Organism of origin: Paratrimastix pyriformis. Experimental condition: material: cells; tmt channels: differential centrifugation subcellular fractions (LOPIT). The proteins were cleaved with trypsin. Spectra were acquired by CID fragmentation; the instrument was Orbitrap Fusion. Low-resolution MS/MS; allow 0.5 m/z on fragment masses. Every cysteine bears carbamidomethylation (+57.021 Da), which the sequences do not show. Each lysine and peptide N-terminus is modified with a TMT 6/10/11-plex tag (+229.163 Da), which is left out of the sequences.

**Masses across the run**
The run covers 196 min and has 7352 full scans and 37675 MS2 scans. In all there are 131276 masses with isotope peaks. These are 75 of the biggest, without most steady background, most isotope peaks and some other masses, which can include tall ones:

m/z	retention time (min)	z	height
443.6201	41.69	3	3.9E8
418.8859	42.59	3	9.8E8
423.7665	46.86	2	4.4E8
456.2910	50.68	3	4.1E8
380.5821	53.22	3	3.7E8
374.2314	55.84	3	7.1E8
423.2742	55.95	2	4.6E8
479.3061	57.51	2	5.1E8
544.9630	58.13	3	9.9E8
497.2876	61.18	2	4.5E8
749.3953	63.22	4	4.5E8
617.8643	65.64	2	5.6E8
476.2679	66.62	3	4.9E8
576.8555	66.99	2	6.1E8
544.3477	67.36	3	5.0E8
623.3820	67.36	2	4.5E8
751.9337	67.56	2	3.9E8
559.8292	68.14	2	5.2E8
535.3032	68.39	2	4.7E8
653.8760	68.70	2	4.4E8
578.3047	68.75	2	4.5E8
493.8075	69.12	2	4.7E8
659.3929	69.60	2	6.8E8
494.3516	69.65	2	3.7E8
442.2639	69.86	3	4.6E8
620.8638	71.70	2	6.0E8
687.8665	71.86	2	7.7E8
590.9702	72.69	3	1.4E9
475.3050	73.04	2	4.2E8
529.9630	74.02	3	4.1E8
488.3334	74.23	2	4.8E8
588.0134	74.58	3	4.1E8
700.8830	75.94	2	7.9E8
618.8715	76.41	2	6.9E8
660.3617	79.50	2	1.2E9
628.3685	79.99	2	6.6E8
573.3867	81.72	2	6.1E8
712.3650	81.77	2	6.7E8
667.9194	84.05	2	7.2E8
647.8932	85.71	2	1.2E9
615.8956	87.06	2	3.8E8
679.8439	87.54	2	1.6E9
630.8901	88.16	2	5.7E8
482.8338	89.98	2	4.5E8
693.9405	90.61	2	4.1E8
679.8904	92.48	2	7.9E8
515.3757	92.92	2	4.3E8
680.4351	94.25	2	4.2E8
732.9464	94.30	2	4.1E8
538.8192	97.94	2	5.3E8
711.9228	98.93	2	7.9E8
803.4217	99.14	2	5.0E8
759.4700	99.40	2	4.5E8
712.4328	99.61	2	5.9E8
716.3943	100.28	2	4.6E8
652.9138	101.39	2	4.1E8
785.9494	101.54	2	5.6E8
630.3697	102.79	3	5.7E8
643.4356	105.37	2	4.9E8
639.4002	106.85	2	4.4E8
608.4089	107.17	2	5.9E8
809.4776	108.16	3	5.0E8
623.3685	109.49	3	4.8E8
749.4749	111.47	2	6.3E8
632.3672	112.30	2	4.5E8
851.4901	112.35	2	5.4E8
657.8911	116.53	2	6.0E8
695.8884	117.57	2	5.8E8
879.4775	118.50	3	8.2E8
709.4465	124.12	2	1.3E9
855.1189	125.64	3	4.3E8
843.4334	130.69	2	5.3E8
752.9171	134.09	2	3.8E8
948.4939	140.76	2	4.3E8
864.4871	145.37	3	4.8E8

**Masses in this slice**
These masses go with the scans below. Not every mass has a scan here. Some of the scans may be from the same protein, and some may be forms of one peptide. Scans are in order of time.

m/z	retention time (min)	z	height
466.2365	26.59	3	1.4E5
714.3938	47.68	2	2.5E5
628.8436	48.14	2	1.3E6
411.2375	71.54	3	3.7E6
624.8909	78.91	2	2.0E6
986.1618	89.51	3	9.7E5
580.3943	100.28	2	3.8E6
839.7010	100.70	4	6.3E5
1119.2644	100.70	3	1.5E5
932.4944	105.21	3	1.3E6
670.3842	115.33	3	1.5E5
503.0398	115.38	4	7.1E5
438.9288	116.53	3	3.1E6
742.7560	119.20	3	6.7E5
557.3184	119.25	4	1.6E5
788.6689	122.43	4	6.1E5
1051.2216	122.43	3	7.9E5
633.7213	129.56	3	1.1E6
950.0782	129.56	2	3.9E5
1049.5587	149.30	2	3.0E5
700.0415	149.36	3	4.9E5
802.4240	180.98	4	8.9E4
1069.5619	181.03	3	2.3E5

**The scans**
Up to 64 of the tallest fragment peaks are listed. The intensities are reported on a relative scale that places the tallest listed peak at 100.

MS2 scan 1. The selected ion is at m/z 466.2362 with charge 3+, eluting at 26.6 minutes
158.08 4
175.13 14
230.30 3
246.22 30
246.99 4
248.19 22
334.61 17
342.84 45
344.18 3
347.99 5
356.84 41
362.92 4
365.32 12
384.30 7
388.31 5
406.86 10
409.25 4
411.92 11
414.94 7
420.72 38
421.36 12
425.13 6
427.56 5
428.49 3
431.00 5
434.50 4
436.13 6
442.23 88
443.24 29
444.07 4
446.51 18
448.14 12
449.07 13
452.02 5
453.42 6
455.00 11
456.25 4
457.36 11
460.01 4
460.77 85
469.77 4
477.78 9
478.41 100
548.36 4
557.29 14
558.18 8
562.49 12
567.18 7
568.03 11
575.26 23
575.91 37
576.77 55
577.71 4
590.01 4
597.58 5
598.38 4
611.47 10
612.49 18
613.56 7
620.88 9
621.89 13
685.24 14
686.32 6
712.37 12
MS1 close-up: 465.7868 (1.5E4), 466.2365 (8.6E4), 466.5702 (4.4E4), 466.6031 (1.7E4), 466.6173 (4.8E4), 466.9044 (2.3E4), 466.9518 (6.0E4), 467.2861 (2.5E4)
Explained peaks: 175.13 [y1+ +R] | 442.23 [y4+ +PAV] | 557.29 [y5+ +D] | 685.24 [y6+ +Q] | 575.26 [b3+ +GCQ] | 712.37 [b4+ +H] | 356.84 [b4++] | 420.72 [b5++ +Q] | 478.41 [b6++ +D] | 562.49 [b8++ +PA] | 158.08 [y1-NH3+] | 411.92 [y7++ or b5-H2O++] | 443.24 [y4+ 13C] | 686.32 [y6+ 13C]
Interpretation: GCQHQDPAVR (very high)
From: Nucleolar pre-ribosomal-associated protein 1 (PAPYR_2787, A0ABQ8UR54)

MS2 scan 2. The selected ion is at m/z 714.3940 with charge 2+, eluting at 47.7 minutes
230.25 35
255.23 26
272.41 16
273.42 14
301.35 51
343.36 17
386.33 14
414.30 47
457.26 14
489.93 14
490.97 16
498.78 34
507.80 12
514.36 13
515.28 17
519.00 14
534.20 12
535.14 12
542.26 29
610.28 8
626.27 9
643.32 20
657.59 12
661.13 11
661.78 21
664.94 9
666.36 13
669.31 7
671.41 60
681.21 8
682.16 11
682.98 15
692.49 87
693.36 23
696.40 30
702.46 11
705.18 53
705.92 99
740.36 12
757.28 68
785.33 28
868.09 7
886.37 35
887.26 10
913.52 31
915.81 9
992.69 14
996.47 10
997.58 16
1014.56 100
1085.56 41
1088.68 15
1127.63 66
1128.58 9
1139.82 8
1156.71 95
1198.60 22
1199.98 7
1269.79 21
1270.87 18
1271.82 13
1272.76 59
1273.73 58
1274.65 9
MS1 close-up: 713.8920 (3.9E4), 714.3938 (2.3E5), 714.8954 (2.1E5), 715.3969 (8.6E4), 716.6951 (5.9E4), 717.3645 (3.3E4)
Explained peaks: 343.36 [y3+ +APR] | 515.28 [y5+ +TA] | 757.28 [y7+ +NQ] | 886.37 [y8+ +E] | 1014.56 [y9+ +Q] | 507.80 [y9++] | 1127.63 [y10+ +L] | 301.35 [b1+ +A] | 542.26 [b3+ +LQ] | 671.41 [b4+ +E] | 785.33 [b5+ +N] | 913.52 [b6+ +Q] | 1085.56 [b8+ +TA] | 1156.71 [b9+ +A] | 255.23 [y2-NH3+] | 740.36 [y7-NH3+] | 386.33 [a2+] | 514.36 [a3+] | 414.30 [y4+ or b2+] | 643.32 [y6+ or a4+] | 996.47 [y9-H2O+ or b7-H2O+] | 997.58 [b7-NH3+ or y9-NH3+] | 705.18 [parent-H2O++] | 887.26 [y8+ 13C] | 1128.58 [y10+ 13C]
Interpretation: ALQENQTAAPR (very high)
From: Nuclear cap-binding protein subunit 1 (PAPYR_10227, A0ABQ8U6I2)

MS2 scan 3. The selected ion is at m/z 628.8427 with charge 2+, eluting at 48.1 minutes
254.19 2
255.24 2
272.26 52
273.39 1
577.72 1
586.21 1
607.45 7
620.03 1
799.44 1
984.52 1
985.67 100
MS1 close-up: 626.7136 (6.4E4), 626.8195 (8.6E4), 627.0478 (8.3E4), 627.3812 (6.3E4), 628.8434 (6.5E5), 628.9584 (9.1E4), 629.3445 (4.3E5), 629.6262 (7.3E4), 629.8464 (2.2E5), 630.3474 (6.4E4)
Explained peaks: 272.26 [y2+ +PR] | 799.44 [b5+] | 985.67 [b7+ +AD] | 254.19 [y2-H2O+]
Interpretation: EIAQQADPR (high)
From: Nuclear cap-binding protein subunit 1 (PAPYR_10227, A0ABQ8U6I2)

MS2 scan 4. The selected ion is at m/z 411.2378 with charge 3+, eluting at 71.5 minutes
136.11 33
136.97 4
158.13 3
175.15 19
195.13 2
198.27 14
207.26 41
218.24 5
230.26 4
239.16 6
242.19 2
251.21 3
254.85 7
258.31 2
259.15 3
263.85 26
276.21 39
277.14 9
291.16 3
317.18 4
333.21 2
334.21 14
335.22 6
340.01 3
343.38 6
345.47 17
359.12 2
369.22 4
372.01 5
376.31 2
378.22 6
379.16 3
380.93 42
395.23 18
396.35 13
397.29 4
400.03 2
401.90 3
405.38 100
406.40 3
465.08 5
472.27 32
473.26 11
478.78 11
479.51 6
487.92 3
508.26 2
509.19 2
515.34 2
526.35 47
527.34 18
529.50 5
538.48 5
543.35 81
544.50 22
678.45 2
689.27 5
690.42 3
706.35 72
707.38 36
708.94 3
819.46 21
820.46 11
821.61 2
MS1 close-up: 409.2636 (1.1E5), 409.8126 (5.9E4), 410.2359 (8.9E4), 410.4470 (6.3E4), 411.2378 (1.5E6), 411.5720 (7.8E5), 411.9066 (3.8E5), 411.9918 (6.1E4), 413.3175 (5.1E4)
Explained peaks: 175.15 [y1+ +R] | 276.21 [y2+ +T] | 207.26 [y3++ +H] | 526.35 [y4+ +L] | 263.85 [y4++] | 345.47 [y5++ +Y] | 380.93 [y6++ +A] | 343.38 [b1+ +I] | 472.27 [b2+ +E] | 543.35 [b3+ +A] | 706.35 [b4+ +Y] | 819.46 [b5+ +L] | 478.78 [b6++ +H] | 529.50 [b7++ +T] | 158.13 [y1-NH3+] | 259.15 [y2-NH3+] | 395.23 [y3-H2O+] | 515.34 [a3+] | 405.38 [parent-H2O+++] | 136.11 [imm. Y] | 473.26 [b2+ 13C] | 527.34 [y4+ 13C] | 544.50 [b3+ 13C] | 707.38 [b4+ 13C] | 820.46 [b5+ 13C]
Interpretation: IEAYLHTR (very high)
From: Nuclear cap-binding protein subunit 1 (PAPYR_10227, A0ABQ8U6I2)

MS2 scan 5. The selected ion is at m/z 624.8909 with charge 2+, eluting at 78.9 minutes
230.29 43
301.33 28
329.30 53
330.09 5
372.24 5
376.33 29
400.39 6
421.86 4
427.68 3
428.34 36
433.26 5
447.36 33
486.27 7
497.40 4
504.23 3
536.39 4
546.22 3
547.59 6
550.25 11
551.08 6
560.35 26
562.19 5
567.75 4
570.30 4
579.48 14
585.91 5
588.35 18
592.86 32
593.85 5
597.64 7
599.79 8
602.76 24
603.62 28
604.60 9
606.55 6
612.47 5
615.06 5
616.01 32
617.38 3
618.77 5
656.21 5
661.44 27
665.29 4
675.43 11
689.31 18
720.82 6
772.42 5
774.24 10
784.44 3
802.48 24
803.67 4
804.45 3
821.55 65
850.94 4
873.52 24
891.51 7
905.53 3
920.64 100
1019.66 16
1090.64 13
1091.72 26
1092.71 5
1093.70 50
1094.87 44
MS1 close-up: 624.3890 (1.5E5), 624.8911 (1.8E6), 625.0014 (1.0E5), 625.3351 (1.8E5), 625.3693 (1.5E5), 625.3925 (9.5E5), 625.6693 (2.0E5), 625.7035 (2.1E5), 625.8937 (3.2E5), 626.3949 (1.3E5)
Explained peaks: 376.33 [y1+ +K] | 447.36 [y2+ +A] | 661.44 [y4+ +TL] | 821.55 [y5+ +C] | 920.64 [y6+ +V] | 329.30 [b1+ +V] | 428.34 [b2+ +V] | 588.35 [b3+ +C] | 689.31 [b4+ +T] | 802.48 [b5+ +L] | 873.52 [b6+ +A] | 570.30 [b3-H2O+] | 784.44 [b5-H2O+] | 301.33 [a1+] | 400.39 [a2+] | 560.35 [a3+ or y3+] | 616.01 [parent-H2O++] | 803.67 [b5+ 13C]
Interpretation: VVCTLAK (very high)
From: Nucleolar pre-ribosomal-associated protein 1 (PAPYR_2787, A0ABQ8UR54)

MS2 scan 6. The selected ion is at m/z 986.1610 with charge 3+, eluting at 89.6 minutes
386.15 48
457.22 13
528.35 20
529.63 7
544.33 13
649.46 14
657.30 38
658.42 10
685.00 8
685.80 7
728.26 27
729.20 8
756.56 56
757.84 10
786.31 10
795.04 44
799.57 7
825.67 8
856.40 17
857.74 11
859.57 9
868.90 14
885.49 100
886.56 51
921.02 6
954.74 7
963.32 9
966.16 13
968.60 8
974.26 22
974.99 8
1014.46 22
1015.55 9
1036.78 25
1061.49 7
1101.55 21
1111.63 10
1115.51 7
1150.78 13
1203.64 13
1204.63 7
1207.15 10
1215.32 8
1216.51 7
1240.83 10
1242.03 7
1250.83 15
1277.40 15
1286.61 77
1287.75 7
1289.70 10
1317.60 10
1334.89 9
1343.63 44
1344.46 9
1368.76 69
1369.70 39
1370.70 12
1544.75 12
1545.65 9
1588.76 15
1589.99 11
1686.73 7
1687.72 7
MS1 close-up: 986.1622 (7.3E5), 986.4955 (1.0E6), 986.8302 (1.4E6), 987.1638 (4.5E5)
Explained peaks: 386.15 [y3+ +NPR] | 457.22 [y4+ +A] | 528.35 [y5+ +A] | 657.30 [y6+ +E] | 728.26 [y7+ +A] | 799.57 [y8+ +A] | 856.40 [y9+ +G] | 1014.46 [y11+ +GT] | 1101.55 [y12+ +S] | 1289.70 [y14+ +ST] | 1588.76 [y17+ +PTT] | 795.04 [y17++] | 1036.78 [y22++] | 1207.15 [y25++ +IVE] | 544.33 [b3+ +NSI] | 756.56 [b5+ +IV] | 885.49 [b6+ +E] | 1111.63 [b8+ +PE] | 649.46 [b10++ +EG] | 1368.76 [b11+ +A] | 685.00 [b11++] | 1115.51 [b21++] | 1215.32 [b23++ +AE] | 1250.83 [b24++ +A] | 1286.61 [b25++ +A] | 1343.63 [b26++ +N] | 825.67 [b14-H2O++] | 868.90 [b15-H2O++] | 1277.40 [b25-H2O++] | 786.31 [y17-NH3++ or y17-H2O++] | 1150.78 [b22++ or y24++] | 658.42 [y6+ 13C] | 729.20 [y7+ 13C] | 886.56 [b6+ 13C] | 1015.55 [y11+ 13C] | 1369.70 [b11+ 13C]
Interpretation: NSIIVEPEEGAPTTSTSGTGAAEAANPR (very high)
From: Nucleolar pre-ribosomal-associated protein 1 (PAPYR_2787, A0ABQ8UR54)

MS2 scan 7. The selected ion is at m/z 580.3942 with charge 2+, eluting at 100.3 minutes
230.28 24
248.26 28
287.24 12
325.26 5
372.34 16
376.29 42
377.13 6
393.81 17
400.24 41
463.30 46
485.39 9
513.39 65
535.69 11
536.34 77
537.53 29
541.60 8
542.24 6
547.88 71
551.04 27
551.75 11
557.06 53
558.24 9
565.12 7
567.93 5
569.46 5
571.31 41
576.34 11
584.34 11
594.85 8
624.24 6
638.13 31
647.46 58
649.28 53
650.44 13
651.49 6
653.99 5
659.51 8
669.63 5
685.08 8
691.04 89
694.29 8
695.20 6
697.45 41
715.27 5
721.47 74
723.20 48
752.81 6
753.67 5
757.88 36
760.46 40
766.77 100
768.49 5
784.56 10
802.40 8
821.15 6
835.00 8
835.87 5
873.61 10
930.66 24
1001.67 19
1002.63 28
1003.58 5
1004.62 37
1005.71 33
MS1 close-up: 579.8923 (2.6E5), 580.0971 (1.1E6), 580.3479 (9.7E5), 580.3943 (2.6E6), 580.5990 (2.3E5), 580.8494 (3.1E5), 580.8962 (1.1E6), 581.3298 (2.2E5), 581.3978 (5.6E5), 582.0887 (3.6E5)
Explained peaks: 376.29 [y1+ +K] | 463.30 [y2+ +S] | 576.34 [y3+ +L] | 647.46 [y4+ +A] | 760.46 [y5+ +L] | 873.61 [y6+ +L] | 287.24 [b1+ +G] | 400.24 [b2+ +L] | 513.39 [b3+ +L] | 584.34 [b4+ +A] | 697.45 [b5+ +L] | 784.56 [b6+ +S] | 372.34 [a2+] | 485.39 [a3+] | 571.31 [parent-H2O++] | 377.13 [y1+ 13C]
Interpretation: GLLALSK (very high)
From: Nucleolar pre-ribosomal-associated protein 1 (PAPYR_2787, A0ABQ8UR54)

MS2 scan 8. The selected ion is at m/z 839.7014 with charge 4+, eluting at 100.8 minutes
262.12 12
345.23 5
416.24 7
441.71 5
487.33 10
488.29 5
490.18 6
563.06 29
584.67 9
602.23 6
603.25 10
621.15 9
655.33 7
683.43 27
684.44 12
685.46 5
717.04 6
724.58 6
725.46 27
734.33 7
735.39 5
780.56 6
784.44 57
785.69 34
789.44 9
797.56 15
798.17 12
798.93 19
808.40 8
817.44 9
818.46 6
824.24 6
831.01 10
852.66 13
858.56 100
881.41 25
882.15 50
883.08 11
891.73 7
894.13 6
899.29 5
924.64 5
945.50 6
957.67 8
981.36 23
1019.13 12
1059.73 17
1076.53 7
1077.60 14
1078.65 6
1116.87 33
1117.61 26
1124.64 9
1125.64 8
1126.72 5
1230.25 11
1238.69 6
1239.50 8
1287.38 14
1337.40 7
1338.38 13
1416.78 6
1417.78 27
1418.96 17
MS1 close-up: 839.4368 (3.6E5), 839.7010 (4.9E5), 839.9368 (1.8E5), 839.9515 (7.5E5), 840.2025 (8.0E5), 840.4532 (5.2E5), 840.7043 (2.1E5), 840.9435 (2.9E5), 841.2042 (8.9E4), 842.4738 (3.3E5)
Explained peaks: 416.24 [y3+ +LQR] | 487.33 [y4+ +A] | 683.43 [y6+ +PV] | 797.56 [y7+ +N] | 1124.64 [y10+ +PET] | 563.06 [y10++] | 1239.50 [y11+ +D] | 798.17 [y14++ +PEE] | 858.56 [y21+++] | 655.33 [b5+] | 784.44 [b6+ +E] | 717.04 [b10++] | 817.44 [b12++ +EA] | 1116.87 [b17++] | 1337.40 [b21++] | 780.56 [y7-NH3+] | 684.44 [y6+ 13C]
Interpretation: LVAAAEPPPKEAEPEEDPETNPVALQR (very high)
From: Nucleolar pre-ribosomal-associated protein 1 (PAPYR_2787, A0ABQ8UR54)

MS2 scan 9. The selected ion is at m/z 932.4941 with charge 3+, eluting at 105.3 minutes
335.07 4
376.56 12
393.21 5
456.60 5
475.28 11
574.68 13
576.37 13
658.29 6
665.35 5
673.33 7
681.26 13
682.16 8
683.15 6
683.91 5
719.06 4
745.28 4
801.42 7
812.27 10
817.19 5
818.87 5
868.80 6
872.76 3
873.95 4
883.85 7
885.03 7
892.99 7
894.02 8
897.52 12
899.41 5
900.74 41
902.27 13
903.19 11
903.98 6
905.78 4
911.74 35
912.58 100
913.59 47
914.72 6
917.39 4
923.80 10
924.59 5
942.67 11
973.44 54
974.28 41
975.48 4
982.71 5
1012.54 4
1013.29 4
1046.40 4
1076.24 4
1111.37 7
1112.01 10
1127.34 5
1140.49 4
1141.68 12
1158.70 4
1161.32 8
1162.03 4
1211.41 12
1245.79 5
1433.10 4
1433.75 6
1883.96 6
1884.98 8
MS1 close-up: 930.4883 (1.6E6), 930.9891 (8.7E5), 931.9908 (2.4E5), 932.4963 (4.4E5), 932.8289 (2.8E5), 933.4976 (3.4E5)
Explained peaks: 475.28 [y2+ +VK] | 574.68 [y3+ +V] | 912.58 [y7+] | 911.74 [y17++] | 576.37 [b3+ +CDA] | 801.42 [b5+ +PQ] | 902.27 [b6+ +T] | 973.44 [b7+ +A] | 1127.34 [b9+ +PG] | 892.99 [b16++] | 1883.96 [b17+ +V] | 942.67 [b17++] | 1112.01 [b21++] | 1161.32 [b22++ +V] | 883.85 [b16-H2O++] | 913.59 [y7+ 13C] | 974.28 [b7+ 13C] | 1884.98 [b17+ 13C]
Interpretation: CDAPQTAPGPTDGSAEVPAAVVVK (very high)
From: Nucleolar pre-ribosomal-associated protein 1 (PAPYR_2787, A0ABQ8UR54)

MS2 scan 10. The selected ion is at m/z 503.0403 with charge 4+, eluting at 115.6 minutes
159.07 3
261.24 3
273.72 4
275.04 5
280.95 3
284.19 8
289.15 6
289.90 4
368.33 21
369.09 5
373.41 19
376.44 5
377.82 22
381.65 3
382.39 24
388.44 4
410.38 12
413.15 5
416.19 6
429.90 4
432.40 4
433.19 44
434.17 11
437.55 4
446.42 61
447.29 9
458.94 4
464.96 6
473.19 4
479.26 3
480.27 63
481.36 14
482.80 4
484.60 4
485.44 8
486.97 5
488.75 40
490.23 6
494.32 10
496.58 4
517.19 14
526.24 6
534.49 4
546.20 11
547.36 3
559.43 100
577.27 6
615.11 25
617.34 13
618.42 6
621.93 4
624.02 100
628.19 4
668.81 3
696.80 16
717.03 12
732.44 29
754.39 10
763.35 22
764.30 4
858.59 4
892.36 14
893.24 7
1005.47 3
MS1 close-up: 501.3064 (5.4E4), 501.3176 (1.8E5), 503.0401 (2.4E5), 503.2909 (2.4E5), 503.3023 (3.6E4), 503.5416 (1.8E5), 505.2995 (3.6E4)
Explained peaks: 433.19 [y2+ +GK] | 546.20 [y3+ +L] | 273.72 [y3++] | 617.34 [y4+ +A] | 754.39 [y5+ +H] | 377.82 [y5++] | 446.42 [y6++ +H] | 559.43 [y8++ +LL] | 373.41 [y8+++] | 624.02 [y9++ +E] | 717.03 [y10++ +W] | 480.27 [b2+ +SY] | 577.27 [b3+ +P] | 763.35 [b4+ +W] | 892.36 [b5+ +E] | 1005.47 [b6+ +L] | 628.19 [b8++ +LH] | 696.80 [b9++ +H] | 732.44 [b10++ +A] | 488.75 [b10+++] | 289.15 [a1+] | 494.32 [b6-H2O++ or y7-NH3++] | 159.07 [imm. W] | 434.17 [y2+ 13C] | 481.36 [b2+ 13C] | 547.36 [y3+ 13C] | 618.42 [y4+ 13C] | 764.30 [b4+ 13C] | 893.24 [b5+ 13C]
Interpretation: SYPWELLHHALGK (very high)
From: Nuclear cap-binding protein subunit 1 (PAPYR_10227, A0ABQ8U6I2)

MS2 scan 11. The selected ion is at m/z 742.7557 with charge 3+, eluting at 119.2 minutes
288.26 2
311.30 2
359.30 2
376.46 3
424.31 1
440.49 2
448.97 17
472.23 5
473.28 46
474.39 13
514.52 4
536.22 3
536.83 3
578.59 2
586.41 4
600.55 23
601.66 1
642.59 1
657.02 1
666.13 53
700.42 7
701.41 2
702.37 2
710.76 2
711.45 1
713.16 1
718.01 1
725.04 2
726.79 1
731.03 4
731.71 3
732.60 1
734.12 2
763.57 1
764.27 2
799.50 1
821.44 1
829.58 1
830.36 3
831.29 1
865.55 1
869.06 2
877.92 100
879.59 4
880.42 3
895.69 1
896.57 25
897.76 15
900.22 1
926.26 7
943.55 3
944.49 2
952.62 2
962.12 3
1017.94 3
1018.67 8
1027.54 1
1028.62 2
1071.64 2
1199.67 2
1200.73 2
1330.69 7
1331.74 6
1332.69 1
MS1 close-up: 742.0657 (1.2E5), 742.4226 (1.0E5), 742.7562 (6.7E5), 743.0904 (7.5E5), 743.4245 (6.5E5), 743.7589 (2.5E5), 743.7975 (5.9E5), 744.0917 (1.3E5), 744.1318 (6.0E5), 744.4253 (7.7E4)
Explained peaks: 473.28 [y2+ +PK] | 586.41 [y3+ +L] | 700.42 [y4+ +N] | 896.57 [y6+ +PV] | 448.97 [y6++] | 514.52 [y7++ +M] | 578.59 [y8++ +Q] | 830.36 [b5+] | 943.55 [b6+ +L] | 472.23 [b6++] | 536.22 [b7++ +Q] | 1199.67 [b8+ +Q] | 600.55 [b8++] | 1330.69 [b9+ +M] | 666.13 [b9++] | 877.92 [b13++] | 926.26 [b14++ +P] | 879.59 [y6-NH3+] | 474.39 [y2+ 13C] | 701.41 [y4+ 13C] | 831.29 [b5+ 13C] | 880.42 [y6-NH3+ 13C] | 897.76 [y6+ 13C] | 944.49 [b6+ 13C] | 1200.73 [b8+ 13C] | 1331.74 [b9+ 13C]
Interpretation: LCAQQLQQMPVNLPK (very high)
From: Nuclear cap-binding protein subunit 1 (PAPYR_10227, A0ABQ8U6I2)

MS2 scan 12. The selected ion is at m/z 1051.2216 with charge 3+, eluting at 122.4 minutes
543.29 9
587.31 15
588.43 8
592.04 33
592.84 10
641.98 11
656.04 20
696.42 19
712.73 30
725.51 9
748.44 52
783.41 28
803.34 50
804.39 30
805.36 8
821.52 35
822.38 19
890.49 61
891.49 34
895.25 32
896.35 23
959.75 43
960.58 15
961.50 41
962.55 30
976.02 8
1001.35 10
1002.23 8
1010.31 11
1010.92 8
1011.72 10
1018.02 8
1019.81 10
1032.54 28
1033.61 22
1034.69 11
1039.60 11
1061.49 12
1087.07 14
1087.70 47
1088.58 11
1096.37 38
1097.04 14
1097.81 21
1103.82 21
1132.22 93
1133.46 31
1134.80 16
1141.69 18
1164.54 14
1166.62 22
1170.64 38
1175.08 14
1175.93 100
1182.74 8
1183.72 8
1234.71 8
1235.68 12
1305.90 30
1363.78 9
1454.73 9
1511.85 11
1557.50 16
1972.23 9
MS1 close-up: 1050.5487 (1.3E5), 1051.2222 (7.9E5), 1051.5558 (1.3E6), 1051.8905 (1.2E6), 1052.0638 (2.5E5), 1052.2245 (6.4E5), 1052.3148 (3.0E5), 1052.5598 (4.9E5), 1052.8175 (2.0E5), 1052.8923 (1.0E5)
Explained peaks: 543.29 [y5+] | 803.34 [y7+ +PY] | 890.49 [y8+ +S] | 961.50 [y9+ +A] | 1032.54 [y10+ +A] | 1363.78 [y13+ +ETT] | 587.31 [b1+ +K] | 1182.74 [b7+] | 592.04 [b7++] | 656.04 [b9++ +GA] | 712.73 [b10++ +L] | 821.52 [b12++ +AF] | 895.25 [b13++ +F] | 959.75 [b14++ +E] | 1010.31 [b15++ +T] | 1096.37 [b17++ +TA] | 1175.08 [b19++ +AS] | 1087.07 [b17-H2O++] | 1166.62 [b19-NH3++ or b19-H2O++] | 1234.71 [y12+ or y24++] | 804.39 [y7+ 13C] | 891.49 [y8+ 13C] | 962.55 [y9+ 13C] | 1033.61 [y10+ 13C]
Interpretation: KPGQTPDGALAFFETTAASPYPAEAR (very high)
From: Nuclear cap-binding protein subunit 1 (PAPYR_10227, A0ABQ8U6I2)

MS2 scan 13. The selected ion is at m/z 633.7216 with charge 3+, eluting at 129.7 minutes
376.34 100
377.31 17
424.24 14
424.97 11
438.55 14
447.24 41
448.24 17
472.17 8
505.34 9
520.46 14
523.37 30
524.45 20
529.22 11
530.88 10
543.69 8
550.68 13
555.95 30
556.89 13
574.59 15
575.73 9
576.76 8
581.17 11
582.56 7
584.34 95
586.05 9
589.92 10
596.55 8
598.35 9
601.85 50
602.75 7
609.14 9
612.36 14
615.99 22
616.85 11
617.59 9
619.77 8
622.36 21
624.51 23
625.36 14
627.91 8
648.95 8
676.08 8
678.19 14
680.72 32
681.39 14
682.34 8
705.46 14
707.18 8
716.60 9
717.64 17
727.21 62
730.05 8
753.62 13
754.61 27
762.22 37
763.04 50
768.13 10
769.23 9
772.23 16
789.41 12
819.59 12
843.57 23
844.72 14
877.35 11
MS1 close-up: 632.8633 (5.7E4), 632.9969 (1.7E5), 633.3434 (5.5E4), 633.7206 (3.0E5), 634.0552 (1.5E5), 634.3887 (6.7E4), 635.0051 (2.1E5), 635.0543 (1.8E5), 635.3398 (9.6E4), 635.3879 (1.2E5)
Explained peaks: 376.34 [y1+ +K] | 447.24 [y2+ +A] | 789.41 [y5+ +GVW] | 584.34 [b11++] | 727.21 [b13++ +VW] | 762.22 [b14++ +A] | 627.91 [parent-H2O+++] | 377.31 [y1+ 13C] | 448.24 [y2+ 13C]
Interpretation: LTGSLAAPVAGVWAK (high)
From: Nucleolar pre-ribosomal-associated protein 1 (PAPYR_2787, A0ABQ8UR54)

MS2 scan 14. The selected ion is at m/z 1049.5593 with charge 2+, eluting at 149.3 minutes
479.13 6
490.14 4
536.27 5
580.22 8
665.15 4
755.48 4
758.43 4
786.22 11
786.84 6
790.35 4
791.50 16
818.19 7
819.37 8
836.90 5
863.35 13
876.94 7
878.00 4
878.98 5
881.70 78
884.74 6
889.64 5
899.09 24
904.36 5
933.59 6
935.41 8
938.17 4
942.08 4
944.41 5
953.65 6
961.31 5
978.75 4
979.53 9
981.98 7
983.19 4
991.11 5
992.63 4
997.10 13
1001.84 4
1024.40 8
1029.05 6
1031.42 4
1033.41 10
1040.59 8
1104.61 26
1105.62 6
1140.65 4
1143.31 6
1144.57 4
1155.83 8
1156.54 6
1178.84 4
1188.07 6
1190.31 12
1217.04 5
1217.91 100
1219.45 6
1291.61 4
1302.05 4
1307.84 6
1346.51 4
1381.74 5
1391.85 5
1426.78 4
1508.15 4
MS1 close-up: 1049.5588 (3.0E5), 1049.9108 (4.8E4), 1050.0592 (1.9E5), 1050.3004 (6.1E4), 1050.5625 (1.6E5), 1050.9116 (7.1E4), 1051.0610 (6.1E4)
Explained peaks: 881.70 [y8+] | 1307.84 [y12+] | 791.50 [b5+] | 1033.41 [b7+ +IE] | 1104.61 [b8+ +A] | 1217.91 [b9+ +I] | 899.09 [b14++] | 997.10 [b16++ +PV] | 1040.59 [parent-H2O++] | 1105.62 [b8+ 13C]
Interpretation: AVFEDIEAIPPFHTPVS (high)
From: Nuclear cap-binding protein subunit 1 (PAPYR_10227, A0ABQ8U6I2)

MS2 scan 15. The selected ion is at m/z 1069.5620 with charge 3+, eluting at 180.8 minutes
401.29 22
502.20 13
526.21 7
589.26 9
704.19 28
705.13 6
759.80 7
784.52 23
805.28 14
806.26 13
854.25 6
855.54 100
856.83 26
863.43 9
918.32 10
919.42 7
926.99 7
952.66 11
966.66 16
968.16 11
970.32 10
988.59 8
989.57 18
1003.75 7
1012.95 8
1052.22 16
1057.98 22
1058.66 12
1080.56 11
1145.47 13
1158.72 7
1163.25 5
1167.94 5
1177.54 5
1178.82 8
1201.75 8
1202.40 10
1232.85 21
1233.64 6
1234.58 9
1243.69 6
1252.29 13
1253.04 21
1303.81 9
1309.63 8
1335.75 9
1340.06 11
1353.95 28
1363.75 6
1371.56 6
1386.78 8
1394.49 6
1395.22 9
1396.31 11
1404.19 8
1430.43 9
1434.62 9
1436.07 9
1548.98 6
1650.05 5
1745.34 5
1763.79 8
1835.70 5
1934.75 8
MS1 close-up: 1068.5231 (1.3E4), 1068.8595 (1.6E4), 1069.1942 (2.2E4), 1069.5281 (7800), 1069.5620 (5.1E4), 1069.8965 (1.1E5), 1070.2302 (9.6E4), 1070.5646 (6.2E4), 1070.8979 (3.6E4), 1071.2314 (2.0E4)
Explained peaks: 401.29 [y3+ +PER] | 502.20 [y4+ +T] | 589.26 [y5+ +S] | 704.19 [y6+ +D] | 805.28 [y7+ +T] | 918.32 [y8+ +L] | 989.57 [y9+ +A] | 1232.85 [y11+ +GW] | 1303.81 [y12+ +A] | 784.52 [b6+] | 855.54 [b7+ +A] | 1080.56 [b10+ +PGA] | 1234.58 [b12+ +GP] | 759.80 [b15++ +AVI] | 1145.47 [b22++] | 1201.75 [b23++ +L] | 1252.29 [b24++ +T] | 1309.63 [b25++ +D] | 1386.78 [b14-H2O+] | 952.66 [b8+ or b18++] | 705.13 [y6+ 13C] | 919.42 [y8+ 13C]
Interpretation: VLAEAAAPGAGPAVIAEWAGWALTDSTPER (high)
From: Nucleolar pre-ribosomal-associated protein 1 (PAPYR_2787, A0ABQ8UR54)

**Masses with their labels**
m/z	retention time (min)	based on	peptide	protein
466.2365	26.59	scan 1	GCQHQDPAVR	Nucleolar pre-ribosomal-associated protein 1 (A0ABQ8UR54)
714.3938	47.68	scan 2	ALQENQTAAPR	Nuclear cap-binding protein subunit 1 (A0ABQ8U6I2)
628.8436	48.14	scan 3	EIAQQADPR	Nuclear cap-binding protein subunit 1 (A0ABQ8U6I2)
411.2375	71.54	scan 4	IEAYLHTR	Nuclear cap-binding protein subunit 1 (A0ABQ8U6I2)
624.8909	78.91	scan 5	VVCTLAK	Nucleolar pre-ribosomal-associated protein 1 (A0ABQ8UR54)
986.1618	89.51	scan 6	NSIIVEPEEGAPTTSTSGTGAAEAANPR	Nucleolar pre-ribosomal-associated protein 1 (A0ABQ8UR54)
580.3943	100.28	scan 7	GLLALSK	Nucleolar pre-ribosomal-associated protein 1 (A0ABQ8UR54)
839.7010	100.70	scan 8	LVAAAEPPPKEAEPEEDPETNPVALQR	Nucleolar pre-ribosomal-associated protein 1 (A0ABQ8UR54)
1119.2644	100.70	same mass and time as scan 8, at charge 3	LVAAAEPPPKEAEPEEDPETNPVALQR	Nucleolar pre-ribosomal-associated protein 1 (A0ABQ8UR54)
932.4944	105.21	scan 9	CDAPQTAPGPTDGSAEVPAAVVVK	Nucleolar pre-ribosomal-associated protein 1 (A0ABQ8UR54)
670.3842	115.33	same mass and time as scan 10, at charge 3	SYPWELLHHALGK	Nuclear cap-binding protein subunit 1 (A0ABQ8U6I2)
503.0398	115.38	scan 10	SYPWELLHHALGK	Nuclear cap-binding protein subunit 1 (A0ABQ8U6I2)
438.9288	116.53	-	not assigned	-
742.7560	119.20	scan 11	LCAQQLQQMPVNLPK	Nuclear cap-binding protein subunit 1 (A0ABQ8U6I2)
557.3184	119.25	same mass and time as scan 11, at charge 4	LCAQQLQQMPVNLPK	Nuclear cap-binding protein subunit 1 (A0ABQ8U6I2)
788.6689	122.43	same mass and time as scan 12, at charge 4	KPGQTPDGALAFFETTAASPYPAEAR	Nuclear cap-binding protein subunit 1 (A0ABQ8U6I2)
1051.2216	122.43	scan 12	KPGQTPDGALAFFETTAASPYPAEAR	Nuclear cap-binding protein subunit 1 (A0ABQ8U6I2)
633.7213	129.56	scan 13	LTGSLAAPVAGVWAK	Nucleolar pre-ribosomal-associated protein 1 (A0ABQ8UR54)
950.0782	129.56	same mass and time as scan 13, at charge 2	LTGSLAAPVAGVWAK	Nucleolar pre-ribosomal-associated protein 1 (A0ABQ8UR54)
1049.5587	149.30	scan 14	AVFEDIEAIPPFHTPVS	Nuclear cap-binding protein subunit 1 (A0ABQ8U6I2)
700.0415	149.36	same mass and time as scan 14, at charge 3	AVFEDIEAIPPFHTPVS	Nuclear cap-binding protein subunit 1 (A0ABQ8U6I2)
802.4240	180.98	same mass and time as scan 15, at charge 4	VLAEAAAPGAGPAVIAEWAGWALTDSTPER	Nucleolar pre-ribosomal-associated protein 1 (A0ABQ8UR54)
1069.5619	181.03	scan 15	VLAEAAAPGAGPAVIAEWAGWALTDSTPER	Nucleolar pre-ribosomal-associated protein 1 (A0ABQ8UR54)

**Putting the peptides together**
- Scans 1, 5, 6, 7, 8, 9, 13 and 15: 8 peptides of Nucleolar pre-ribosomal-associated protein 1 (PAPYR_2787, A0ABQ8UR54). These scans cover residues 182-191, 245-268, 556-562, 1274-1280, 1667-1696, 1804-1818, 1898-1924 and 1977-2004 of its 2283 residues.
- Scans 2, 3, 4, 10, 11, 12 and 14: 7 peptides of Nuclear cap-binding protein subunit 1 (PAPYR_10227, A0ABQ8U6I2). These scans cover residues 188-195, 332-346, 506-531, 624-636, 650-660, 739-747 and 750-766 of its 766 residues.